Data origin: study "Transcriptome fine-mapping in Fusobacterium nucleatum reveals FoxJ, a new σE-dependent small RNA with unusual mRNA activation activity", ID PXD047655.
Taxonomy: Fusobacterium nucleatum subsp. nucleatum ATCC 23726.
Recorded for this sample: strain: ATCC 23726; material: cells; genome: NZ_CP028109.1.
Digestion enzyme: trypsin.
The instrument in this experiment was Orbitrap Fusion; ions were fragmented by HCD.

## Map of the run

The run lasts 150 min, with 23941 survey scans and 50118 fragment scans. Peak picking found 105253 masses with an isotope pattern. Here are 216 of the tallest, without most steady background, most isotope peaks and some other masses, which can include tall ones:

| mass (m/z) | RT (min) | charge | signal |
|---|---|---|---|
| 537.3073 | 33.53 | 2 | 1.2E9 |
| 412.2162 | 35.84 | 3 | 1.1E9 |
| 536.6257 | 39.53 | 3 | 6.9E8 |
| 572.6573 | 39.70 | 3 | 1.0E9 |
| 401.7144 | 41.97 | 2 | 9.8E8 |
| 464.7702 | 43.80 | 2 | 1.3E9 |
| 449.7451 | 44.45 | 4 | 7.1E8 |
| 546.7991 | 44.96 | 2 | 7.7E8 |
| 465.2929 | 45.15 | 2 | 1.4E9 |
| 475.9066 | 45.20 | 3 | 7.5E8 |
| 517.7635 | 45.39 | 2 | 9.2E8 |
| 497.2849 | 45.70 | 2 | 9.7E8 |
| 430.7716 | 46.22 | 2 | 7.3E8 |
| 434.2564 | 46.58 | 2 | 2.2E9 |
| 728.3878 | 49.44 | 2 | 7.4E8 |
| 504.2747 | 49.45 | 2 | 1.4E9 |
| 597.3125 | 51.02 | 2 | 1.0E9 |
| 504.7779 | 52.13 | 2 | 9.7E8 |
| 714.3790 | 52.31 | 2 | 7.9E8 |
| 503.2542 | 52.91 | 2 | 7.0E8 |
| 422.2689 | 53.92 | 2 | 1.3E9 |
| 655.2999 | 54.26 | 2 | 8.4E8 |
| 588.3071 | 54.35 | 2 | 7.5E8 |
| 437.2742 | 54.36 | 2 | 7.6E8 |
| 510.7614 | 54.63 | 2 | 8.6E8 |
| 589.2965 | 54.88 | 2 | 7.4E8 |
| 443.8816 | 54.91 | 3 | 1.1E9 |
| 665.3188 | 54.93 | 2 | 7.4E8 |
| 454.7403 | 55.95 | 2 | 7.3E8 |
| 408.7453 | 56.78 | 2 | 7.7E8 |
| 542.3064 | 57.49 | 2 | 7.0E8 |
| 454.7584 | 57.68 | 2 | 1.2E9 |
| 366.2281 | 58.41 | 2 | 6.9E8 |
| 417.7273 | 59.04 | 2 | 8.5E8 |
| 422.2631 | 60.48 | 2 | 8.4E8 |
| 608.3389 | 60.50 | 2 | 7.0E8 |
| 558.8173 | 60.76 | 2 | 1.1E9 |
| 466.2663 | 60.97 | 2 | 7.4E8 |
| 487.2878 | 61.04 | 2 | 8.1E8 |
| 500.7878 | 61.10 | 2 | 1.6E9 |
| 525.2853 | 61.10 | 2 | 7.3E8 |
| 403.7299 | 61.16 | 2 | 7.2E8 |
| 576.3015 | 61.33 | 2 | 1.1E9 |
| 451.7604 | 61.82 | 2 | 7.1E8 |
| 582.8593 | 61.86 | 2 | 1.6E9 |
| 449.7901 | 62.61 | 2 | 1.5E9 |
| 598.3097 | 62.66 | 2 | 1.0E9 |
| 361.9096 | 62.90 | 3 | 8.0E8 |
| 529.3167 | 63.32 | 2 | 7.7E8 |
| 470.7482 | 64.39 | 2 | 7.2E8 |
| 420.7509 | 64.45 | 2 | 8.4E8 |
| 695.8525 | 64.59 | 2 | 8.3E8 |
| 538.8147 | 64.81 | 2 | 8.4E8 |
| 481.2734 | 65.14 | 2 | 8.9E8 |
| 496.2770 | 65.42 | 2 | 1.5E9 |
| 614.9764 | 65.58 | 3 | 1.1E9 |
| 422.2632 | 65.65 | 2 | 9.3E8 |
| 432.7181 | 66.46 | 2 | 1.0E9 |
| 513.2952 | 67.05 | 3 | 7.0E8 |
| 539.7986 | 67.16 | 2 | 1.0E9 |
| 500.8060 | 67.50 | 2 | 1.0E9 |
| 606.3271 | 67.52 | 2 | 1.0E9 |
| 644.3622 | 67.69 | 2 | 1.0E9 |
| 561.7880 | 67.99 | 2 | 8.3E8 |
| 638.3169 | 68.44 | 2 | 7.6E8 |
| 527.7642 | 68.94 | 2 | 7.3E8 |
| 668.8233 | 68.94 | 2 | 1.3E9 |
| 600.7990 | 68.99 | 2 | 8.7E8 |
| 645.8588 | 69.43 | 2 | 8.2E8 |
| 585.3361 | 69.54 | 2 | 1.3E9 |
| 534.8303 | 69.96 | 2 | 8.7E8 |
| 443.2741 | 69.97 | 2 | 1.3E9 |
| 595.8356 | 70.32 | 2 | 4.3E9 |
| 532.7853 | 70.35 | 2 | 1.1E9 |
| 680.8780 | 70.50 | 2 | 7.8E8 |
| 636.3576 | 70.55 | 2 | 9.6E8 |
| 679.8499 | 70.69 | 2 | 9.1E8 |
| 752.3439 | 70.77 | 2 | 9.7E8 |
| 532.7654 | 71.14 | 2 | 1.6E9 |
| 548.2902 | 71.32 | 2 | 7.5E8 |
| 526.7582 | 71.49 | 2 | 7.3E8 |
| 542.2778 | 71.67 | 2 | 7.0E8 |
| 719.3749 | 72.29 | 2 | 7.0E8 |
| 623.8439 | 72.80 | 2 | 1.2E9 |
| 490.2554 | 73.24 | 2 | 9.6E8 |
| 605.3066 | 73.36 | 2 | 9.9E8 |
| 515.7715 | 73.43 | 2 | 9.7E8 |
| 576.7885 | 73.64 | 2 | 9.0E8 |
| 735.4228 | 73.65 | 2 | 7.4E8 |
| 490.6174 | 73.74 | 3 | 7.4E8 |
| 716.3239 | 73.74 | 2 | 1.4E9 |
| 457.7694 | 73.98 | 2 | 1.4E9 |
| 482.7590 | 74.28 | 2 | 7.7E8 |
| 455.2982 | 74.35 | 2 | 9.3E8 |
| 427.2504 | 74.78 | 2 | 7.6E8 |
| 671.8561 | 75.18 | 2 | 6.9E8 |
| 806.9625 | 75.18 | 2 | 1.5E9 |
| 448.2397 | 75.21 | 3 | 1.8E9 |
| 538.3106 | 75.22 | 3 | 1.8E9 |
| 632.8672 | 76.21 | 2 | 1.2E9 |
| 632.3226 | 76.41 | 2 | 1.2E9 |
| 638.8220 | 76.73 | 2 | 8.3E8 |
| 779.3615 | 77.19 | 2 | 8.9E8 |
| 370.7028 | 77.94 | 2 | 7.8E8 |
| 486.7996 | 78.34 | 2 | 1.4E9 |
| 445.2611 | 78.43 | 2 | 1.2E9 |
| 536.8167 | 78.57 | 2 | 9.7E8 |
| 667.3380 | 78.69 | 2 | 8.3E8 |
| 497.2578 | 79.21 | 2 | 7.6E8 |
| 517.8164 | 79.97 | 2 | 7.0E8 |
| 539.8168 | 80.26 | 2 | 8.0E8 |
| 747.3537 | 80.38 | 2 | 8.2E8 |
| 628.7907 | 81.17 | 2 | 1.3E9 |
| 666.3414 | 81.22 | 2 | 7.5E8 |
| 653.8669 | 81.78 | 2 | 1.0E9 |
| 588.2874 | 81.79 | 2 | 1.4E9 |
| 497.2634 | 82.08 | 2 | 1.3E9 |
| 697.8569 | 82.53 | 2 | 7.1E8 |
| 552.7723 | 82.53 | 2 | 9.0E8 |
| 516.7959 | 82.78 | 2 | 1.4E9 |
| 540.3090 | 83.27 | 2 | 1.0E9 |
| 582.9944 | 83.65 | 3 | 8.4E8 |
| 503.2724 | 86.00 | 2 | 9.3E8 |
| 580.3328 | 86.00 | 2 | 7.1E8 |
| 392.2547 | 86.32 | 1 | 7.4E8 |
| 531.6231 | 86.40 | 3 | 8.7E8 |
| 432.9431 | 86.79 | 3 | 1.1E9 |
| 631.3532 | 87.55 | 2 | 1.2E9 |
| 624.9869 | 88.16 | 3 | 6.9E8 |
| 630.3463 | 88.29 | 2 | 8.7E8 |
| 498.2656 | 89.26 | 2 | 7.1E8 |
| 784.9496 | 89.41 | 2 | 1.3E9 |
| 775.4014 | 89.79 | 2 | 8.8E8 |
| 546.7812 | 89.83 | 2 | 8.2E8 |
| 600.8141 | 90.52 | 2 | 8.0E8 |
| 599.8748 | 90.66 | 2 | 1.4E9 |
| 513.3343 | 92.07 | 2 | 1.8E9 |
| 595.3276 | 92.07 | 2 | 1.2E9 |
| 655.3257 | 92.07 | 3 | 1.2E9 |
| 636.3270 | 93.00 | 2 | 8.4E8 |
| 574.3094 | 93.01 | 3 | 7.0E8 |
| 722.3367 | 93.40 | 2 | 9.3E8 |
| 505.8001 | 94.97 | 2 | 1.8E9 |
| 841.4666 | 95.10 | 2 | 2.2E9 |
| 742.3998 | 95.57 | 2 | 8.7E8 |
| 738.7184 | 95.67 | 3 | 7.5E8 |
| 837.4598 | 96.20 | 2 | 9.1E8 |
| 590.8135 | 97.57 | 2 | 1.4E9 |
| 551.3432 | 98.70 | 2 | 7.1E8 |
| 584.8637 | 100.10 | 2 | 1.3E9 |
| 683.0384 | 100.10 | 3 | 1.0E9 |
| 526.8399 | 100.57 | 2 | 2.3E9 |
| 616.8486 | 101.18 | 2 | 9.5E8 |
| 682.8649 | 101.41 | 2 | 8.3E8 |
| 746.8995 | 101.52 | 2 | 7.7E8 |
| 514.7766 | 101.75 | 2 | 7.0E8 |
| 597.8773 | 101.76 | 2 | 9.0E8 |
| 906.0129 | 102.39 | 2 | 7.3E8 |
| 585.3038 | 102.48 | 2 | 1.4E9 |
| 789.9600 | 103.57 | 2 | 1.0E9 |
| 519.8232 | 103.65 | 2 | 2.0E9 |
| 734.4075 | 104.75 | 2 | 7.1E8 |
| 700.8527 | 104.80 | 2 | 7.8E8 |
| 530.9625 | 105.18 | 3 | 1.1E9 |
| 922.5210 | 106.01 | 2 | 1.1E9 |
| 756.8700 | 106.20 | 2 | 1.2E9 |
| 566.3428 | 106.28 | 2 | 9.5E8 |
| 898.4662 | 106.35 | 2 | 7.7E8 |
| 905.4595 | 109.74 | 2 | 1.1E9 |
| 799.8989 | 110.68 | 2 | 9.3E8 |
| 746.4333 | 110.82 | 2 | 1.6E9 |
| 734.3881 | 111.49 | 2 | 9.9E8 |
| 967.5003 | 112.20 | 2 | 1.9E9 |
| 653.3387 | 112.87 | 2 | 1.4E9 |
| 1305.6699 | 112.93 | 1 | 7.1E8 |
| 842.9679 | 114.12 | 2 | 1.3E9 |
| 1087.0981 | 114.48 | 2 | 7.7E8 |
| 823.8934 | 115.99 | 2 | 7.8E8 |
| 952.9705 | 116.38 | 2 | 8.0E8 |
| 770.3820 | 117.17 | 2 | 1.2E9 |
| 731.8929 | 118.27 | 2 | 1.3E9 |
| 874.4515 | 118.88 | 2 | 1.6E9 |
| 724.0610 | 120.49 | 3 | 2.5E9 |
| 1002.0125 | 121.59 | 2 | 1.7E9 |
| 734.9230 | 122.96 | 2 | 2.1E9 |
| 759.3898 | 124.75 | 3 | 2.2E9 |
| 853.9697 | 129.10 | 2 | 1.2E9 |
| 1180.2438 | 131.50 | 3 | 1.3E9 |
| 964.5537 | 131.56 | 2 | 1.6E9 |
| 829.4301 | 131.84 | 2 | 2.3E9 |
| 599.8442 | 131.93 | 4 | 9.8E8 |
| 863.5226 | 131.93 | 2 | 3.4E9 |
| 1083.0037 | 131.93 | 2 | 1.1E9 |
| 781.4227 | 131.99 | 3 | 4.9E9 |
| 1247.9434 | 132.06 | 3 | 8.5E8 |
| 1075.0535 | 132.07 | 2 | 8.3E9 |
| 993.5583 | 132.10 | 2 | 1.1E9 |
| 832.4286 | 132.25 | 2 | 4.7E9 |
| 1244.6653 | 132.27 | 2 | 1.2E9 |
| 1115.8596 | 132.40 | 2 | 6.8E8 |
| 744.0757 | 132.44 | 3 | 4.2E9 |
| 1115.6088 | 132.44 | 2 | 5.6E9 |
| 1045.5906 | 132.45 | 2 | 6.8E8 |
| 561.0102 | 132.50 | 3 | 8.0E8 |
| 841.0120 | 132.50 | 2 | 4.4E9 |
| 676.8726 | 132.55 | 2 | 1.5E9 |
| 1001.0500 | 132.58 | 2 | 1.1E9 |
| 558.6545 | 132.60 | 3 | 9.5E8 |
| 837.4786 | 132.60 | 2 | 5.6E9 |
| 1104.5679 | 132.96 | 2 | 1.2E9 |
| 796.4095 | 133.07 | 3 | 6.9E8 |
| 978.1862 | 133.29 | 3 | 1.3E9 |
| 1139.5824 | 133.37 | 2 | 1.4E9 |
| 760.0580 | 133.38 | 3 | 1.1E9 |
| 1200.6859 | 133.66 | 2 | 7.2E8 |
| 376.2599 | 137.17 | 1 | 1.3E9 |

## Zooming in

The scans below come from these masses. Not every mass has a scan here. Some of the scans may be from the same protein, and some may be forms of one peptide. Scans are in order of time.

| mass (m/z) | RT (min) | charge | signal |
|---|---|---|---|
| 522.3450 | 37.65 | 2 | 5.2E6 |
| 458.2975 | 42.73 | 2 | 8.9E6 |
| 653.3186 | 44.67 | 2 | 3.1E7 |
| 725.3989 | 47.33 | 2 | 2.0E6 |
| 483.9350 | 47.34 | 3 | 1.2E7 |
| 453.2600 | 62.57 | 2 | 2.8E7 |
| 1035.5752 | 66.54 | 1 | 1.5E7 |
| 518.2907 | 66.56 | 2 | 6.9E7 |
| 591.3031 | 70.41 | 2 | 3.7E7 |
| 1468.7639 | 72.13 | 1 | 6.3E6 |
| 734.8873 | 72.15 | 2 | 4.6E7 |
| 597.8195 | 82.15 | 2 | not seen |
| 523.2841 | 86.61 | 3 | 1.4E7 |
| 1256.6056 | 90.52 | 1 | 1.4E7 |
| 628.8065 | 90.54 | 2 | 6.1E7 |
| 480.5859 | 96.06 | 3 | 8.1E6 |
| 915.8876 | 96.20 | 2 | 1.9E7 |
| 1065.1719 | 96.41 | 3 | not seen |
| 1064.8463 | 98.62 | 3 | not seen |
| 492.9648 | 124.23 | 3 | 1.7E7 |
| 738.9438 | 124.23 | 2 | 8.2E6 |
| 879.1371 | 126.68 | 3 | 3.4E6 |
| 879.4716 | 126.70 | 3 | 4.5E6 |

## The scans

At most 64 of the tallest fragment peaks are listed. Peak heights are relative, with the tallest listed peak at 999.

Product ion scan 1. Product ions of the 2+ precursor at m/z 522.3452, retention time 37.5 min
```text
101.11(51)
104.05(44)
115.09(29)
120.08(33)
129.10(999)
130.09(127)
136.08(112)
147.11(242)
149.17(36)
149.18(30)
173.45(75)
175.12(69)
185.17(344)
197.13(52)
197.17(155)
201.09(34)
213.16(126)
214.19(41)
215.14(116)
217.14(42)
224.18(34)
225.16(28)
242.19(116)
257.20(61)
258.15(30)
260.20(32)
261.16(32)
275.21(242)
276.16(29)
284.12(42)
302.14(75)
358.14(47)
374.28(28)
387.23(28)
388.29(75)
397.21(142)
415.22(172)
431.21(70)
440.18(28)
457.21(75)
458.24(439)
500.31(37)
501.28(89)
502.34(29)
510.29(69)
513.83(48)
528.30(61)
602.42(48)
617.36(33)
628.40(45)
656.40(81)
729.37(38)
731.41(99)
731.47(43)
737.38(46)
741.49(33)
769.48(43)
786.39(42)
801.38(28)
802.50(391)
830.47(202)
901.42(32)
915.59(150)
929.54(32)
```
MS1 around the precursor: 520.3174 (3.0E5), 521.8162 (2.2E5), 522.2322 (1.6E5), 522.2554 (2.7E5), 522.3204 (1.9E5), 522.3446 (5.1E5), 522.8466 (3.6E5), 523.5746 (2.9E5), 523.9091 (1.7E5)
Candidates, best first:
  KIAETIIKK (confidence 0.50)
  KLAETIIKK (confidence 0.50)
Source protein: Probable cytosol aminopeptidase (pepA, Q8RHT8)
Annotation (top candidate): a1 at 101.11, y1-18 at 129.10, y1-17 at 130.09, y1 at 147.11, a2 at 214.19, b2-18 at 224.18, b2-17 at 225.16, b2 at 242.19, y2-18 at 257.20, y2 at 275.21, internal AET-18 at 284.12, internal AET at 302.14, y3 at 388.29, internal IAET at 415.22, prec-17(2+) at 513.83, y5 at 602.42, a6 at 628.40, b6 at 656.40, y6 at 731.47, a7 at 741.49, b7 at 769.48, y7 at 802.50, y8 at 915.59

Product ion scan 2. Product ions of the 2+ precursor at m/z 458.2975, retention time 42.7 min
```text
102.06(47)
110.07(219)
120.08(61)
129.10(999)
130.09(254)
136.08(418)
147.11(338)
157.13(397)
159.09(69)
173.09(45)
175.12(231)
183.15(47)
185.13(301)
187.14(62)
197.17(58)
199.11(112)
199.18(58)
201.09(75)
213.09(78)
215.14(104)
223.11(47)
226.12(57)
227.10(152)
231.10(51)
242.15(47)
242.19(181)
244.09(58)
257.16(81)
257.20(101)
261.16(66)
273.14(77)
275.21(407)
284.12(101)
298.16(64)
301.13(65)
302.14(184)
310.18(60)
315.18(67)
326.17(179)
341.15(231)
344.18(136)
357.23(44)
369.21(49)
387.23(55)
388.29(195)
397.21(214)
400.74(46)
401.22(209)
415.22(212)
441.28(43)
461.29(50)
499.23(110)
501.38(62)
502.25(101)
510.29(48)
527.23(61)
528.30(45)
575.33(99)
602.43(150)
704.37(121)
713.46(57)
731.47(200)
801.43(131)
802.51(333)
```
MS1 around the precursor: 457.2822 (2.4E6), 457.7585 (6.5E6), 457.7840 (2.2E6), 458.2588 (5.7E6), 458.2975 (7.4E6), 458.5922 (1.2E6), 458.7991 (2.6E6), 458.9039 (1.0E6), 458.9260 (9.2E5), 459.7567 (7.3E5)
Candidates, best first:
  IAETIIKK (confidence 0.50)
  LAETIIKK (confidence 0.50)
Source protein: Probable cytosol aminopeptidase (pepA, Q8RHT8)
Annotation (top candidate): imm. E at 102.06, y1-18 at 129.10, y1-17 at 130.09, y1 at 147.11, a2 at 157.13, b2 at 185.13, y2-18 at 257.20, y2 at 275.21, internal AET-18 at 284.12, internal AET at 302.14, internal ETI-18 at 326.17, internal ETI at 344.18, y6-18(2+) at 357.23, a4 at 387.23, y3 at 388.29, b4-18 at 397.21, b4 at 415.22, y4 at 501.38, b5-18 at 510.29, b5 at 528.30, y5 at 602.43, y6-18 at 713.46, y6 at 731.47, y7 at 802.51
Probably mixed in: LPENWKK, 2+, precursor 457.76. Ions: y3 at 461.29, y4 at 575.33, y5 at 704.37, y6 at 801.43

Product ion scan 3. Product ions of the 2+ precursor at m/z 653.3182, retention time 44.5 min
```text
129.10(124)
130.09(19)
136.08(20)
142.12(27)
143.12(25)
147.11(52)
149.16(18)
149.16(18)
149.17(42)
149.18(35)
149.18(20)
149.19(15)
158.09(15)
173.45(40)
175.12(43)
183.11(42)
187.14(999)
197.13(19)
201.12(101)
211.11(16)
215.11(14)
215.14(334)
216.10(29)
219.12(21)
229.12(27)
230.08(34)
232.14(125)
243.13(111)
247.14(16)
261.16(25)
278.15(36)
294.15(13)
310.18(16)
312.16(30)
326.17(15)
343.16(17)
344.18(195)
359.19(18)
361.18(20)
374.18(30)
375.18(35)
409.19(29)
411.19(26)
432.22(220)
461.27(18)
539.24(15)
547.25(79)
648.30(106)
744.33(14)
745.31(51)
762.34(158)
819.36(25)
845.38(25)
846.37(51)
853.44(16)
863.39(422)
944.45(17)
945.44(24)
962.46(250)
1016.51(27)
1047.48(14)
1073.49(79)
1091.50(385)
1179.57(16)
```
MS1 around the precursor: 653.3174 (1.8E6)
Candidates, best first:
  TIEVTNTDAEGR (confidence 0.99)
Source protein: Probable cytosol aminopeptidase (pepA, Q8RHT8)
Annotation: y1-17 at 158.09, y1 at 175.12, internal VT-18 at 183.11, a2 at 187.14, b2-18 at 197.13, internal VT at 201.12, internal EV-18 at 211.11, y2-17 at 215.11, b2 at 215.14, internal TN at 216.10, internal EV at 229.12, y2 at 232.14, internal IE at 243.13, b3-18 at 326.17, b3 at 344.18, y3 at 361.18, y4 at 432.22, y5 at 547.25, y6 at 648.30, y7-18 at 744.33, y7-17 at 745.31, y7 at 762.34, y8-18 at 845.38, y8-17 at 846.37, y8 at 863.39, y9-18 at 944.45, y9 at 962.46, y10-18 at 1073.49, y10 at 1091.50

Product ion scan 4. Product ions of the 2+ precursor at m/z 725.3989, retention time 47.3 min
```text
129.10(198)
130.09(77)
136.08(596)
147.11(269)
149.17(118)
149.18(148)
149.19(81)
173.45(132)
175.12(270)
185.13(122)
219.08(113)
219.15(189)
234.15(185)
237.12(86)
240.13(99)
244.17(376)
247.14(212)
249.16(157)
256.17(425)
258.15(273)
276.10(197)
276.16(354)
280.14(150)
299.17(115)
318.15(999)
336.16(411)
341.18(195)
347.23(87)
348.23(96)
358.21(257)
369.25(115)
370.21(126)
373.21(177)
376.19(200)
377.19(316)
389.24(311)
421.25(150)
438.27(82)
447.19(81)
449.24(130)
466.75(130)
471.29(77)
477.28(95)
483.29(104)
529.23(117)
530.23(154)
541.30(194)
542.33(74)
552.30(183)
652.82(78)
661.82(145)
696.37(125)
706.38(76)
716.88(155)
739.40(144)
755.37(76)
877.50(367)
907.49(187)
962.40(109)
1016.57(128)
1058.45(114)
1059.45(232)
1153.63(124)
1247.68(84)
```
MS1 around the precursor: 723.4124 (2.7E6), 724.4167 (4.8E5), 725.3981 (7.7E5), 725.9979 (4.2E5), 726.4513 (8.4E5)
Candidates, best first:
  AAHHRPYVIVMR (confidence 0.90)
Source protein: Probable cytosol aminopeptidase (pepA, Q8RHT8)
Annotation: imm. Y at 136.08, y1 at 175.12, b3 at 280.14, b8(2+) at 466.75, prec-17(2+) at 716.88, y7 at 877.50, y8-17 at 1016.57, y9-17 at 1153.63

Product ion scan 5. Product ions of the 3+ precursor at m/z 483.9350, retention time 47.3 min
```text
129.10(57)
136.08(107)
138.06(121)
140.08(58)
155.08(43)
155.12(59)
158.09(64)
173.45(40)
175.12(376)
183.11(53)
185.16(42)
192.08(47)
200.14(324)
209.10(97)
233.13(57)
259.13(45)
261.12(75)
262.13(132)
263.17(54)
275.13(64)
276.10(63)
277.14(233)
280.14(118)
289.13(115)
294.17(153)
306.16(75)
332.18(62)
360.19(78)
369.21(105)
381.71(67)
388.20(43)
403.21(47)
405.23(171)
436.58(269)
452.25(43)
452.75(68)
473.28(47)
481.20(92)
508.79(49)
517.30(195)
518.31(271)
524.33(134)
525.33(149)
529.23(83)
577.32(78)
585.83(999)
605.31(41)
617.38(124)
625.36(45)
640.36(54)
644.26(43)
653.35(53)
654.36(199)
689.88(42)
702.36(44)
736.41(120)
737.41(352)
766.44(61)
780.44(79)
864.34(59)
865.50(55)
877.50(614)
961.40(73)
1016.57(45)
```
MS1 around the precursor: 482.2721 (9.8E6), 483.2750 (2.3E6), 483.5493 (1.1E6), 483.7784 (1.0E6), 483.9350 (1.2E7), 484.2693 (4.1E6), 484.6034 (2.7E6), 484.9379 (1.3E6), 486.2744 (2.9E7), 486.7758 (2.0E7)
Same neutral mass as scan 4, at another charge and at about the same time. The peaks in common include scan 4's b3, y1 and y7.
Candidates, best first:
  AAHHRPYVIVMR (confidence 0.99)
Source protein: Probable cytosol aminopeptidase (pepA, Q8RHT8)
Annotation: imm. Y at 136.08, y1-17 at 158.09, y1 at 175.12, b4(2+) at 209.10, internal PY-28 at 233.13, internal PY at 261.12, b3-18 at 262.13, internal HH at 275.13, b3 at 280.14, y2-17 at 289.13, internal HR at 294.17, y2 at 306.16, internal PYV at 360.19, y3-17 at 388.20, y3 at 405.23, y10(3+) at 436.58, internal PYVI at 473.28, y8-17(2+) at 508.79, y8(2+) at 517.30, y4 at 518.31, y9-17(2+) at 577.32, y9(2+) at 585.83, y5 at 617.38, y10(2+) at 654.36, y11(2+) at 689.88, y6 at 780.44, y7 at 877.50, y8-17 at 1016.57

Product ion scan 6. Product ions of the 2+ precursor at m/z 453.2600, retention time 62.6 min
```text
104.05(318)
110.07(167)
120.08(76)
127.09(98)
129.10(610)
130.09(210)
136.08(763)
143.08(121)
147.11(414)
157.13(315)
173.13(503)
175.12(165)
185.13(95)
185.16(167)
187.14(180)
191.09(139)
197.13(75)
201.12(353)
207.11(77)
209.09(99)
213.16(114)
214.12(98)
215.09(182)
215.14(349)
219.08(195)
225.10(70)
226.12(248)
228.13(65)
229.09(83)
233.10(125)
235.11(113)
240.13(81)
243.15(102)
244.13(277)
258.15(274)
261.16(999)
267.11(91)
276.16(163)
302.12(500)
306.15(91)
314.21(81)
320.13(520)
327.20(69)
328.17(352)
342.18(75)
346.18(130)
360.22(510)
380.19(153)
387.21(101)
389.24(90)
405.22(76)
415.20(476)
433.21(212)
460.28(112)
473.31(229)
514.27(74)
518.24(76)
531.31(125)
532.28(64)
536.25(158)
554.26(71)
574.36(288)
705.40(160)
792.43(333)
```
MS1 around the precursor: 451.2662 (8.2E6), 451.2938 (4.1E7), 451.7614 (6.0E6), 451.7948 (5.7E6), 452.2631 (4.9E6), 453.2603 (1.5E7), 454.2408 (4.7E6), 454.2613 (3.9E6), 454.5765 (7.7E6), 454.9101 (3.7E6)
Candidates, best first:
  ISMTLVNK (confidence 0.99)
Source protein: Probable cytosol aminopeptidase (pepA, Q8RHT8)
Annotation: imm. M at 104.05, y1-18 at 129.10, y1-17 at 130.09, y1 at 147.11, a2 at 173.13, b2 at 201.12, y2-18 at 243.15, y2-17 at 244.13, y2 at 261.16, internal SMT-18 at 302.12, internal TLV at 314.21, internal SMT at 320.13, internal LVN at 327.20, internal MTL-18 at 328.17, internal MTL at 346.18, y3 at 360.22, a4 at 405.22, b4-18 at 415.20, b4 at 433.21, y4 at 473.31, y5 at 574.36, y6 at 705.40, y7 at 792.43

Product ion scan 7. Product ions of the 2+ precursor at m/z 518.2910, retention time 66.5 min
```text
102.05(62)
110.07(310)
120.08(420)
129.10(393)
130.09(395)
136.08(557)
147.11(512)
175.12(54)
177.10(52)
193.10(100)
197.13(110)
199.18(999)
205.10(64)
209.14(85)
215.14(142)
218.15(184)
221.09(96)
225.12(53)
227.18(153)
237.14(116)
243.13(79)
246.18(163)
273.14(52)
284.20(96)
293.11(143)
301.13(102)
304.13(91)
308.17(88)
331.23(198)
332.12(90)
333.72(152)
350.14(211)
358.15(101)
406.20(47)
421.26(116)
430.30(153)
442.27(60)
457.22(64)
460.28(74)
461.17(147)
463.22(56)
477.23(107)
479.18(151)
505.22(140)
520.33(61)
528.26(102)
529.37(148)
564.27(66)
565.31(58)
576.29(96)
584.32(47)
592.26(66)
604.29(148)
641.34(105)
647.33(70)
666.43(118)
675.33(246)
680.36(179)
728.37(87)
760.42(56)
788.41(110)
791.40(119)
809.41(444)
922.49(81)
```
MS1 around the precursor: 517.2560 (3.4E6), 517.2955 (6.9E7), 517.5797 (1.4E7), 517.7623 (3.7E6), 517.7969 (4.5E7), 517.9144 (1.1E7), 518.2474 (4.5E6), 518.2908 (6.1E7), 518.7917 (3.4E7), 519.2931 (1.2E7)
Candidates, best first:
  LIEGYELAK (confidence 0.99)
Source protein: Probable cytosol aminopeptidase (pepA, Q8RHT8)
Annotation: imm. E at 102.05, y1-18 at 129.10, y1-17 at 130.09, imm. Y at 136.08, y1 at 147.11, internal GY-28 at 193.10, a2 at 199.18, internal IE-28 at 215.14, y2 at 218.15, internal GY at 221.09, internal IE-18 at 225.12, b2 at 227.18, internal IE at 243.13, internal YE at 293.11, y3 at 331.23, internal EGY-18 at 332.12, internal EGY at 350.14, internal YEL at 406.20, y4-18 at 442.27, y4 at 460.28, internal IEGY at 463.22, internal EGYE at 479.18, y6 at 680.36, y7-18 at 791.40, y7 at 809.41, y8 at 922.49
Probably mixed in: FGYHVALVK, 2+, precursor 517.30. Ions: b2 at 205.10, y2 at 246.18, y4 at 430.30, b4 at 505.22, y5 at 529.37, b5 at 604.29, y6 at 666.43, b6 at 675.33, b7 at 788.41

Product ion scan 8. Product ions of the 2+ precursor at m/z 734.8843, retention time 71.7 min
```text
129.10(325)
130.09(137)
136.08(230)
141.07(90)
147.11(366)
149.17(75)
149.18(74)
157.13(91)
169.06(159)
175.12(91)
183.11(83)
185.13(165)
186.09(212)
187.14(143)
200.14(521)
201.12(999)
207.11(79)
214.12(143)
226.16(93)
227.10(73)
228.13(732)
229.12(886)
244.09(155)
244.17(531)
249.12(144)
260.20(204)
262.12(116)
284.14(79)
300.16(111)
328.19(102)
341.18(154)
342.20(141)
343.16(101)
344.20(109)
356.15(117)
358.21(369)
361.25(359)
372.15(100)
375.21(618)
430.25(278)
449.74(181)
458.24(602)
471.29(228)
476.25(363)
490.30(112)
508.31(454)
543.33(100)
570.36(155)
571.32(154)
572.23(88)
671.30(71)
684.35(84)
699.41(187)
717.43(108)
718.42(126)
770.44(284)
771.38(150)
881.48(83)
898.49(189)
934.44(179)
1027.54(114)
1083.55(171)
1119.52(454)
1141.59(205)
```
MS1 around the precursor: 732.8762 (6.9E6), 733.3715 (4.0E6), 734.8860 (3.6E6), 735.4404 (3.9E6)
Candidates, best first:
  DLVNEQAEVLNPK (confidence 0.99)
Source protein: Probable cytosol aminopeptidase (pepA, Q8RHT8)
Annotation: y1-18 at 129.10, y1-17 at 130.09, y1 at 147.11, a2 at 201.12, y2-18 at 226.16, b2 at 229.12, y2 at 244.17, internal AEV at 300.16, b3 at 328.19, y3-17 at 341.18, internal EVL at 342.20, internal VNE at 343.16, y3 at 358.21, internal NEQ at 372.15, y4 at 471.29, y5 at 570.36, y6 at 699.41, y7 at 770.44, y8-17 at 881.48, y9 at 1027.54, y10 at 1141.59

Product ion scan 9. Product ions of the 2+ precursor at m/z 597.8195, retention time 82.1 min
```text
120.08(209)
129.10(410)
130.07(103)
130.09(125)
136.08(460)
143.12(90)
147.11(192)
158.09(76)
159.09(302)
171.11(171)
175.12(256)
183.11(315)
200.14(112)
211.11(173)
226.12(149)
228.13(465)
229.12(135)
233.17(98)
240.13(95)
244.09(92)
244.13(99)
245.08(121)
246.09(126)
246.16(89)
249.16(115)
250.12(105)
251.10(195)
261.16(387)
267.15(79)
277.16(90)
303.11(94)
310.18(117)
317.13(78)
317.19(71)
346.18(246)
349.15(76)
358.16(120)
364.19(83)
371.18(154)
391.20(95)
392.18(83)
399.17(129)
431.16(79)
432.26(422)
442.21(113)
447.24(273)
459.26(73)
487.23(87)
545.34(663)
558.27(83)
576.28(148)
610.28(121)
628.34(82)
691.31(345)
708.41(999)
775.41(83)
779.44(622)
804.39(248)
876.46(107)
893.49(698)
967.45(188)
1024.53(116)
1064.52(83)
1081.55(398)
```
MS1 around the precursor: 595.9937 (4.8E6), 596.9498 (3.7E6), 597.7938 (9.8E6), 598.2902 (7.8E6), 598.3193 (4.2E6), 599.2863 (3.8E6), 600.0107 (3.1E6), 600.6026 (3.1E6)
Candidates, best first:
  LGMNAYLSVAR (confidence 0.99)
Source protein: Probable cytosol aminopeptidase (pepA, Q8RHT8)
Annotation: imm. Y at 136.08, a2 at 143.12, y1-17 at 158.09, b2 at 171.11, y1 at 175.12, internal MN at 246.09, y2 at 246.16, internal YL-28 at 249.16, internal YL at 277.16, internal GMN at 303.11, internal MNA at 317.13, internal YLS-18 at 346.18, internal NAY at 349.15, internal YLS at 364.19, b4-17 at 399.17, y4 at 432.26, b5 at 487.23, y5 at 545.34, y6 at 708.41, y7 at 779.44, y8-17 at 876.46, y8 at 893.49, y9 at 1024.53, y10-17 at 1064.52, y10 at 1081.55

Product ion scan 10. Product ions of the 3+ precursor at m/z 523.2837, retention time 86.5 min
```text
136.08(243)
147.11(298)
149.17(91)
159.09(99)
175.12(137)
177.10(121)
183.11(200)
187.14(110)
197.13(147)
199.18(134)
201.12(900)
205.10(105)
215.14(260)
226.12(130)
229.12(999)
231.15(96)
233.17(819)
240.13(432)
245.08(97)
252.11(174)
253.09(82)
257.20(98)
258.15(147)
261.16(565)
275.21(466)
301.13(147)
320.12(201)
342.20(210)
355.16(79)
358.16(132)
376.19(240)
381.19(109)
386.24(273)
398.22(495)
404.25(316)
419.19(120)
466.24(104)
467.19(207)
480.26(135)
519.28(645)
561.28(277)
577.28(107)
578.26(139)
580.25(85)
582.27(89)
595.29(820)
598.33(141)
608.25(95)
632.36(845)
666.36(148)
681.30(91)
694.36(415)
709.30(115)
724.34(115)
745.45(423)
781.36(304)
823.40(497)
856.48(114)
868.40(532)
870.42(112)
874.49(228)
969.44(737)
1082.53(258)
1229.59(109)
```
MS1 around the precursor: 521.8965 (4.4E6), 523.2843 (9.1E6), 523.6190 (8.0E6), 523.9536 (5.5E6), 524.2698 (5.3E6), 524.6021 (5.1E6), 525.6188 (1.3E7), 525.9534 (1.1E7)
Candidates, best first:
  KFGFDVEILDEKK (confidence 0.99)
Source protein: Probable cytosol aminopeptidase (pepA, Q8RHT8)
Annotation: y1 at 147.11, y2-18 at 257.20, y2 at 275.21, internal GFD at 320.12, internal LDE at 358.16, y3-18 at 386.24, y3 at 404.25, internal GFDV at 419.19, internal FGFD at 467.19, b4 at 480.26, y4 at 519.28, b5-18 at 577.28, b5-17 at 578.26, b5 at 595.29, y5 at 632.36, a6 at 666.36, b6 at 694.36, y6 at 745.45, b7 at 823.40, y7-18 at 856.48, y7 at 874.49
Probably mixed in: IDIFLTSGYYHNK, 3+, precursor 524.27. Ions: b2 at 229.12, y2 at 261.16, b3 at 342.20, y3 at 398.22, y4 at 561.28, y5 at 724.34, y6 at 781.36, y7 at 868.40, y8 at 969.44, y9 at 1082.53, y10 at 1229.59

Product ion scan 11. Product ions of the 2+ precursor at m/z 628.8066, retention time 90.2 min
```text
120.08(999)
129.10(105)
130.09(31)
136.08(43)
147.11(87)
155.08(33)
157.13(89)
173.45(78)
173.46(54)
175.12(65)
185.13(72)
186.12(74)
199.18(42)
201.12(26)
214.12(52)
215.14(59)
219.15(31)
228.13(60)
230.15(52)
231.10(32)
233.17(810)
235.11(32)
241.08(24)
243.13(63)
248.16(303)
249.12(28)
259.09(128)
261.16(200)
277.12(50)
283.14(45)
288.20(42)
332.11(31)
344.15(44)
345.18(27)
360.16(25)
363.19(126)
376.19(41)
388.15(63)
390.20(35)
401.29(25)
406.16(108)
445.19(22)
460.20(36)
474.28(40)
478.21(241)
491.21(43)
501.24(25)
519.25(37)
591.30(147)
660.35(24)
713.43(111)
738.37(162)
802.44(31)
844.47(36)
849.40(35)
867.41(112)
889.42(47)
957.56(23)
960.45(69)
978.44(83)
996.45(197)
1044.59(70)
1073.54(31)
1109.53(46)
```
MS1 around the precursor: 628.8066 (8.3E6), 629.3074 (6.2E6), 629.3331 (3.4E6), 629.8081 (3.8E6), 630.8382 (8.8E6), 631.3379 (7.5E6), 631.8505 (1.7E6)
Candidates, best first:
  FLEEFIDDTK (confidence 0.99)
Source protein: Probable cytosol aminopeptidase (pepA, Q8RHT8)
Annotation: imm. F at 120.08, y1-18 at 129.10, y1-17 at 130.09, y1 at 147.11, internal LE-28 at 215.14, y2-18 at 230.15, internal EE-28 at 231.10, a2 at 233.17, internal EE-18 at 241.08, internal LE at 243.13, y2 at 248.16, internal EF-28 at 249.12, internal EE at 259.09, b2 at 261.16, internal EF at 277.12, internal DDT at 332.11, internal IDD at 344.15, y3-18 at 345.18, y3 at 363.19, internal FID at 376.19, internal EEF-18 at 388.15, b3 at 390.20, internal EEF at 406.16, internal IDDT at 445.19, y4-18 at 460.20, y4 at 478.21, internal FIDD at 491.21, b4-18 at 501.24, b4 at 519.25, y5 at 591.30, y6 at 738.37, y7-18 at 849.40, y7 at 867.41, y8-18 at 978.44, y8 at 996.45, y9 at 1109.53
Probably mixed in: NVSLMPIAGSIR, 2+, precursor 629.35. Ions: y1 at 175.12, b2 at 214.12, y2 at 288.20, y7 at 713.43, y8 at 844.47, y9 at 957.56, y10 at 1044.59

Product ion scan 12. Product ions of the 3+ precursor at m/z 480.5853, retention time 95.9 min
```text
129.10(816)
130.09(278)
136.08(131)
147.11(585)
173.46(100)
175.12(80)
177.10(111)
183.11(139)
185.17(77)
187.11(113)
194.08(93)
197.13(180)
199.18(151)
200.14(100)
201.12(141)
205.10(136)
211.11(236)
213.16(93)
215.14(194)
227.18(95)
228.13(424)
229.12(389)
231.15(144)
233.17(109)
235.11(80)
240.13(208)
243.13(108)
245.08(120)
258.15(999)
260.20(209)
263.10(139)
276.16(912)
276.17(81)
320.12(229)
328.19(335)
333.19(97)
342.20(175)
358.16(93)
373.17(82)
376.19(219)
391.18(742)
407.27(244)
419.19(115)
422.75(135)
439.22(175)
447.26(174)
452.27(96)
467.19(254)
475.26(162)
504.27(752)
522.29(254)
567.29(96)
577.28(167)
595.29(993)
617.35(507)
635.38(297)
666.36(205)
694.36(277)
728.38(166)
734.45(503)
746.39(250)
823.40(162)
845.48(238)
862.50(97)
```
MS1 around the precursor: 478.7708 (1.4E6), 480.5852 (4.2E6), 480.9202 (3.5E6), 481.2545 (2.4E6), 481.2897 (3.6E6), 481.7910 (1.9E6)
Against scan 10, this peptide measures about 128.10 Da lighter. The peaks in common include that scan's b5, b6, b7 and y1. Shifted by that mass: that scan's y3 to 276.16 (y2 here), y4 to 391.18 (y3 here), y5 to 504.27 (y4 here), y6 to 617.35 (y5 here), y7 to 746.39 (y6 here).
Candidates, best first:
  KFGFDVEILDEK (confidence 0.99)
Source protein: Probable cytosol aminopeptidase (pepA, Q8RHT8)
Annotation: y1-18 at 129.10, y1-17 at 130.09, y1 at 147.11, internal FG-28 at 177.10, internal IL-28 at 199.18, internal VE-28 at 201.12, internal FG at 205.10, internal VE-18 at 211.11, internal EI-28 at 215.14, internal IL at 227.18, internal VE at 229.12, internal FD-28 at 235.11, internal EI at 243.13, internal DE at 245.08, y2-18 at 258.15, internal FD at 263.10, y2 at 276.16, b2 at 276.17, internal GFD at 320.12, b3 at 333.19, internal VEI at 342.20, internal LDE at 358.16, y3-18 at 373.17, y3 at 391.18, internal GFDV at 419.19, internal FGFD at 467.19, y4 at 504.27, a5 at 567.29, b5-18 at 577.28, b5 at 595.29, y5 at 617.35, a6 at 666.36, b6 at 694.36, y6-18 at 728.38, y6 at 746.39, b7 at 823.40

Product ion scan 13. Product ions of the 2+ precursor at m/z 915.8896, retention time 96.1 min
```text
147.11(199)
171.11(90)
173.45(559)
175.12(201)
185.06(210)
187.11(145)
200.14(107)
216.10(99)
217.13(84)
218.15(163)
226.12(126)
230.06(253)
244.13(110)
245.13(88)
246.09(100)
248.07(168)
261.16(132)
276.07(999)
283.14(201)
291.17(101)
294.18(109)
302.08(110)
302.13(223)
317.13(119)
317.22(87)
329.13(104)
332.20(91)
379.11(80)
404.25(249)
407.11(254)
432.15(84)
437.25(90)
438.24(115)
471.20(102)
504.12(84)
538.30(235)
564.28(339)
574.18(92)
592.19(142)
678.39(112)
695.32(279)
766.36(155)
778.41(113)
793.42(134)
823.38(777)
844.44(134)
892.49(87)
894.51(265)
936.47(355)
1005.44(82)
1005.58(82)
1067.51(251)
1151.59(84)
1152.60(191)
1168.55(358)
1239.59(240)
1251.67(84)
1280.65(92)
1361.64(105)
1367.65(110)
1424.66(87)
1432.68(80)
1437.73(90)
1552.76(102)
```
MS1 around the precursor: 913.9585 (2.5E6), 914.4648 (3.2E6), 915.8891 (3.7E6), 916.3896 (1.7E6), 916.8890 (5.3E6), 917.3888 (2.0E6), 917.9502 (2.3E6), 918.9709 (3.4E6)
Candidates, best first:
  C(cam)DMGGAATMIGAMC(cam)SVAK (confidence 0.99)
Source protein: Probable cytosol aminopeptidase (pepA, Q8RHT8)
Annotation: y1 at 147.11, internal IG at 171.11, internal SV at 187.11, y2-18 at 200.14, y2 at 218.15, internal AAT-18 at 226.12, internal AAT at 244.13, internal MGG at 246.09, a2 at 248.07, b2 at 276.07, internal MGGA at 317.13, y3 at 317.22, a3 at 379.11, y4 at 404.25, b3 at 407.11, y5 at 564.28, b6-18 at 574.18, b6 at 592.19, y6 at 695.32, y7 at 766.36, y8 at 823.38, y9 at 936.47, y10 at 1067.51, y11 at 1168.55, y12 at 1239.59, y14 at 1367.65, y15 at 1424.66

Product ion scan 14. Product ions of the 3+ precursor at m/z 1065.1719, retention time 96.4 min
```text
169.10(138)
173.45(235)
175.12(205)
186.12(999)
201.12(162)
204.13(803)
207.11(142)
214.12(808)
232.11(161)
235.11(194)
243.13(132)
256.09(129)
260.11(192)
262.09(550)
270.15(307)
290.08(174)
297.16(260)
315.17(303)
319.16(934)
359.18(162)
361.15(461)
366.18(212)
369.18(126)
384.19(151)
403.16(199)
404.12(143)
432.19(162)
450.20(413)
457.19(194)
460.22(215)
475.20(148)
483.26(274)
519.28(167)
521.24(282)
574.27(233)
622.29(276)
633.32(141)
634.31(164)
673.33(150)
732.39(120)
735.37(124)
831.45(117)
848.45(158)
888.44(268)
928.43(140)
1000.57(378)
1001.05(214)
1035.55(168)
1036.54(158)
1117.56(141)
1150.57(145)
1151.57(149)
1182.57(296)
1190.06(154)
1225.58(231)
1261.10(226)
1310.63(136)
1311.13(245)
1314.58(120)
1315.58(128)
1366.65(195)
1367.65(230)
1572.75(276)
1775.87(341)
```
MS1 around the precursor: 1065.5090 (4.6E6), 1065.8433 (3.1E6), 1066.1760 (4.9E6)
Candidates, best first:
  NVTC(cam)VVAAC(cam)ENSIGPNAYRPGDILTAMN(deam)GK (confidence 0.99)
Source protein: Probable cytosol aminopeptidase (pepA, Q8RHT8)
Annotation: a2 at 186.12, internal VT at 201.12, y2 at 204.13, internal AY-28 at 207.11, b2 at 214.12, internal C(cam)V-28 at 232.11, internal AY at 235.11, internal C(cam)V at 260.11, internal TC(cam) at 262.09, internal C(cam)E at 290.08, b3-18 at 297.16, b3 at 315.17, y3 at 319.16, internal C(cam)VV at 359.18, internal VTC(cam) at 361.15, internal C(cam)EN at 404.12, y4-18 at 432.19, y4 at 450.20, b4-18 at 457.19, internal VTC(cam)V at 460.22, b4 at 475.20, y5 at 521.24, b5 at 574.27, y6 at 622.29, b6 at 673.33, y7 at 735.37, y8 at 848.45, y17(2+) at 888.44, y11 at 1117.56, y22(2+) at 1190.06, y23(2+) at 1225.58, y24(2+) at 1261.10, y25(2+) at 1310.63, y25(2+) M+1 at 1311.13, y17 at 1775.87

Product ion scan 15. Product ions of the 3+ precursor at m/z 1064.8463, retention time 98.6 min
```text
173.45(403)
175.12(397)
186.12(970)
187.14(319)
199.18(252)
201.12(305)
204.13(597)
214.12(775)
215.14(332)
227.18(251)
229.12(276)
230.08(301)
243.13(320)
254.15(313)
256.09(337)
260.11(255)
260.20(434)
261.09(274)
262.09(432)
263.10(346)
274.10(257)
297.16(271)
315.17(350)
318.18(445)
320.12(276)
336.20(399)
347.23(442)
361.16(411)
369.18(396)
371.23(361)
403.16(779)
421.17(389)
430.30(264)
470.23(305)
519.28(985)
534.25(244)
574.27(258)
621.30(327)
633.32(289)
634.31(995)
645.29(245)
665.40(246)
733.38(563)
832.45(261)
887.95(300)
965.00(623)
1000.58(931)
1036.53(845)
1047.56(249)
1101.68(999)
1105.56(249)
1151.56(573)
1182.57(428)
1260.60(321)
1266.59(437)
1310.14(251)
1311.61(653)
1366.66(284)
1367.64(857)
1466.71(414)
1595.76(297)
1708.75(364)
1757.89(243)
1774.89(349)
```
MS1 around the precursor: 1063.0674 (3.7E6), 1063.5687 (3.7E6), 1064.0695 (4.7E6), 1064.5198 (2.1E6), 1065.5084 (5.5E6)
Relative to scan 14, the neutral mass is about 0.98 Da lighter. Shared peaks include scan 14's b2, b3, b5 and y2. Shifted by that mass, divided by the ion's charge: scan 14's y3 to 318.18, y6 to 621.30, y17 to 1774.89, y17(2+) to 887.95, y24(2+) to 1260.60.
Candidates, best first:
  NVTC(cam)VVAAC(cam)ENSIGPNAYRPGDILTAMNGK (confidence 0.90)
Source protein: Probable cytosol aminopeptidase (pepA, Q8RHT8)
Annotation: a2 at 186.12, y2 at 204.13, b2 at 214.12, b3-18 at 297.16, b3 at 315.17, y3 at 318.18, internal VTC(cam) at 361.16, b5 at 574.27, y6 at 621.30, y17(2+) at 887.95, y24(2+) at 1260.60, y25(2+) at 1310.14, y17 at 1774.89

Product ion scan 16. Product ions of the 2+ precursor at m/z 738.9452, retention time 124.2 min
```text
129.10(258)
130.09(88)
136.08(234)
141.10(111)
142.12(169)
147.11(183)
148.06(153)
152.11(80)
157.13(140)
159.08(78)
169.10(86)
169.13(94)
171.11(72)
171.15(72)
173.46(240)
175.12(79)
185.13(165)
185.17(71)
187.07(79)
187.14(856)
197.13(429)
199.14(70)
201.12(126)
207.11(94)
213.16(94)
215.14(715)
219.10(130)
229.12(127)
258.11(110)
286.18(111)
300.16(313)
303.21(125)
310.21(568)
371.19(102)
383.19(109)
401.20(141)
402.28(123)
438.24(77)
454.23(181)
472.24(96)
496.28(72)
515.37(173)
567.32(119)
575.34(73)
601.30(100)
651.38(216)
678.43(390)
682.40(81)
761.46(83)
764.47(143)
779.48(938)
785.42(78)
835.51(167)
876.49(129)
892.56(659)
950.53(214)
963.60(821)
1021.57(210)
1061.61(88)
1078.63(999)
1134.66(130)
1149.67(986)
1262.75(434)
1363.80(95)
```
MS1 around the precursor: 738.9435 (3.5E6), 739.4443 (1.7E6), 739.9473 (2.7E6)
Candidates, best first:
  LTLADALTYIVRK (confidence 0.99)
Source protein: Probable cytosol aminopeptidase (pepA, Q8RHT8)
Annotation: y1-18 at 129.10, y1-17 at 130.09, imm. Y at 136.08, y1 at 147.11, internal LA-28 at 157.13, internal AD-28 at 159.08, internal LA at 185.13, internal IV-28 at 185.17, internal AD at 187.07, a2 at 187.14, b2-18 at 197.13, internal IV at 213.16, b2 at 215.14, internal ADA at 258.11, internal TLA at 286.18, internal LAD at 300.16, y2 at 303.21, b3-18 at 310.21, internal LADA at 371.19, internal TLAD at 401.20, y3 at 402.28, b5-18 at 496.28, y4 at 515.37, b6-18 at 567.32, y10(2+) at 575.34, y5 at 678.43, y6-18 at 761.46, y6 at 779.48, y7 at 892.56, y8 at 963.60, y9-17 at 1061.61, y9 at 1078.63, y10 at 1149.67, y11 at 1262.75, y12 at 1363.80

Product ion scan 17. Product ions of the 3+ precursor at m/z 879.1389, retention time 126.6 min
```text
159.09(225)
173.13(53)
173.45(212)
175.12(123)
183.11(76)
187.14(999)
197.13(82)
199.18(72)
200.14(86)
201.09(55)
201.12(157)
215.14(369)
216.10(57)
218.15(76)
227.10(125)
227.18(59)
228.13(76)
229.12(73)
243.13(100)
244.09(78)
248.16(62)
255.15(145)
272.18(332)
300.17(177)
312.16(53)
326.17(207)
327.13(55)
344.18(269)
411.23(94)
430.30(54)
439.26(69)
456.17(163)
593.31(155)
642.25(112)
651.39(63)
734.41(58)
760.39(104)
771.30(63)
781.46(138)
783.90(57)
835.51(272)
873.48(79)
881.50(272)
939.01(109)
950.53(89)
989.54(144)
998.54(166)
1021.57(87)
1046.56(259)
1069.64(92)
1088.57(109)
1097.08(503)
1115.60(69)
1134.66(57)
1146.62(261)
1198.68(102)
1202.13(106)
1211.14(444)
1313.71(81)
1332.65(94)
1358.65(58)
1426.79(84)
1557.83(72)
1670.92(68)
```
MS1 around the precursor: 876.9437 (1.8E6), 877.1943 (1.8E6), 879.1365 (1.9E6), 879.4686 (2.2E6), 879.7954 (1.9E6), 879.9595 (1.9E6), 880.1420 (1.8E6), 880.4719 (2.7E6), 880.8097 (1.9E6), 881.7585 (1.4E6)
Against scan 3, this peptide measures about 1329.77 Da heavier. Shared peaks include that scan's b2, b3 and y1.
Candidates, best first:
  TIEVTNTDAEGRLTLADALTYIVR (confidence 0.99)
Source protein: Probable cytosol aminopeptidase (pepA, Q8RHT8)
Annotation: internal VT-28 at 173.13, y1 at 175.12, internal VT-18 at 183.11, a2 at 187.14, b2-18 at 197.13, internal AE at 201.09, internal VT at 201.12, b2 at 215.14, internal TN at 216.10, internal EV at 229.12, internal IE at 243.13, b3-18 at 326.17, b3 at 344.18, y5 at 651.39, y14(2+) at 781.46, y7 at 835.51, y16(2+) at 881.50, y17(2+) at 939.01, y8 at 950.53, y18(2+) at 989.54, y9 at 1021.57, y19(2+) at 1046.56, y20-17(2+) at 1088.57, y20(2+) at 1097.08, y10 at 1134.66, y21(2+) at 1146.62, y22-18(2+) at 1202.13, y22(2+) at 1211.14

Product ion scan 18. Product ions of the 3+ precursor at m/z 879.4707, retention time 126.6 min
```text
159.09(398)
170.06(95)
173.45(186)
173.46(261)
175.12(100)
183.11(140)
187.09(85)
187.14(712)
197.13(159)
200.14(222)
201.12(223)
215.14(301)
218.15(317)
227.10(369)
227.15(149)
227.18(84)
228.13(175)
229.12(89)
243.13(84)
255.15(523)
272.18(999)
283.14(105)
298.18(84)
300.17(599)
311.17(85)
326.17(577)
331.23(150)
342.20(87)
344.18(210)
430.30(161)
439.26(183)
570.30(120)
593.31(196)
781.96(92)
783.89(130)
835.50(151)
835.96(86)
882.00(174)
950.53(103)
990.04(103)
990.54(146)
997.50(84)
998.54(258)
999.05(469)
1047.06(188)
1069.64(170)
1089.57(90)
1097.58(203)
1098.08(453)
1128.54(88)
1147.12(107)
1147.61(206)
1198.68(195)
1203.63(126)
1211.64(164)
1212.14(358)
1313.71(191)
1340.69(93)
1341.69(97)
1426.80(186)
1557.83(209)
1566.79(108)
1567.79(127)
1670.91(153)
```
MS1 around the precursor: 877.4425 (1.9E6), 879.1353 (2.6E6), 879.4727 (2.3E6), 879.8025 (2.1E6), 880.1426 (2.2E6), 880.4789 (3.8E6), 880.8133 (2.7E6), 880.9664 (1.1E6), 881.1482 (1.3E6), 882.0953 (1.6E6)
Candidates, best first: unidentified

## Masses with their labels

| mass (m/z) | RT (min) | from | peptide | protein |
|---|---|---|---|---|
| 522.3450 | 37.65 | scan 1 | KIAETIIKK (I or L uncertain) | pepA |
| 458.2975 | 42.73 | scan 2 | IAETIIKK (I or L uncertain) | pepA |
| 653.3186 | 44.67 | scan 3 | TIEVTNTDAEGR | pepA |
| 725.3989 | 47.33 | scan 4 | AAHHRPYVIVMR | pepA |
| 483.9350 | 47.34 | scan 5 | AAHHRPYVIVMR | pepA |
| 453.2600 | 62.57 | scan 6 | ISMTLVNK | pepA |
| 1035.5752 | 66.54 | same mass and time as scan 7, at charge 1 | LIEGYELAK | pepA |
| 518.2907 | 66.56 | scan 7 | LIEGYELAK | pepA |
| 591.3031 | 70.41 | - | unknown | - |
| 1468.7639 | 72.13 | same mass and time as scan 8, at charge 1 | DLVNEQAEVLNPK | pepA |
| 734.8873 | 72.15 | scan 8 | DLVNEQAEVLNPK | pepA |
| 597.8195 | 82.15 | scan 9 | LGMNAYLSVAR | pepA |
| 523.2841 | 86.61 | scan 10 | KFGFDVEILDEKK | pepA |
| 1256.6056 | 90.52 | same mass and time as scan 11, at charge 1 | FLEEFIDDTK | pepA |
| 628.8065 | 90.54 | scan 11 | FLEEFIDDTK | pepA |
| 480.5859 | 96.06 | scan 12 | KFGFDVEILDEK | pepA |
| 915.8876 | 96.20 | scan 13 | C(cam)DMGGAATMIGAMC(cam)SVAK | pepA |
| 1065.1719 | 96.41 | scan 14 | NVTC(cam)VVAAC(cam)ENSIGPNAYRPGDILTAMN(deam)GK | pepA |
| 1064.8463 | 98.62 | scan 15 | NVTC(cam)VVAAC(cam)ENSIGPNAYRPGDILTAMNGK | pepA |
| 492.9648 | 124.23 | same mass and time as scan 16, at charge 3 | LTLADALTYIVRK | pepA |
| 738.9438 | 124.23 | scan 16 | LTLADALTYIVRK | pepA |
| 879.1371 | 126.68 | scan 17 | TIEVTNTDAEGRLTLADALTYIVR | pepA |
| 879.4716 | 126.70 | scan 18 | unknown | - |

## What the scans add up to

- Scans 1, 2, 3, 4, 5, 6, 7, 8, 9, 10, 11, 12, 13, 14, 15, 16 and 17: 15 peptides of Probable cytosol aminopeptidase (pepA, Q8RHT8). These scans cover residues 37-45, 56-63, 151-159, 166-178, 190-202, 206-228, 266-283, 289-343 and 428-437 of its 478 residues.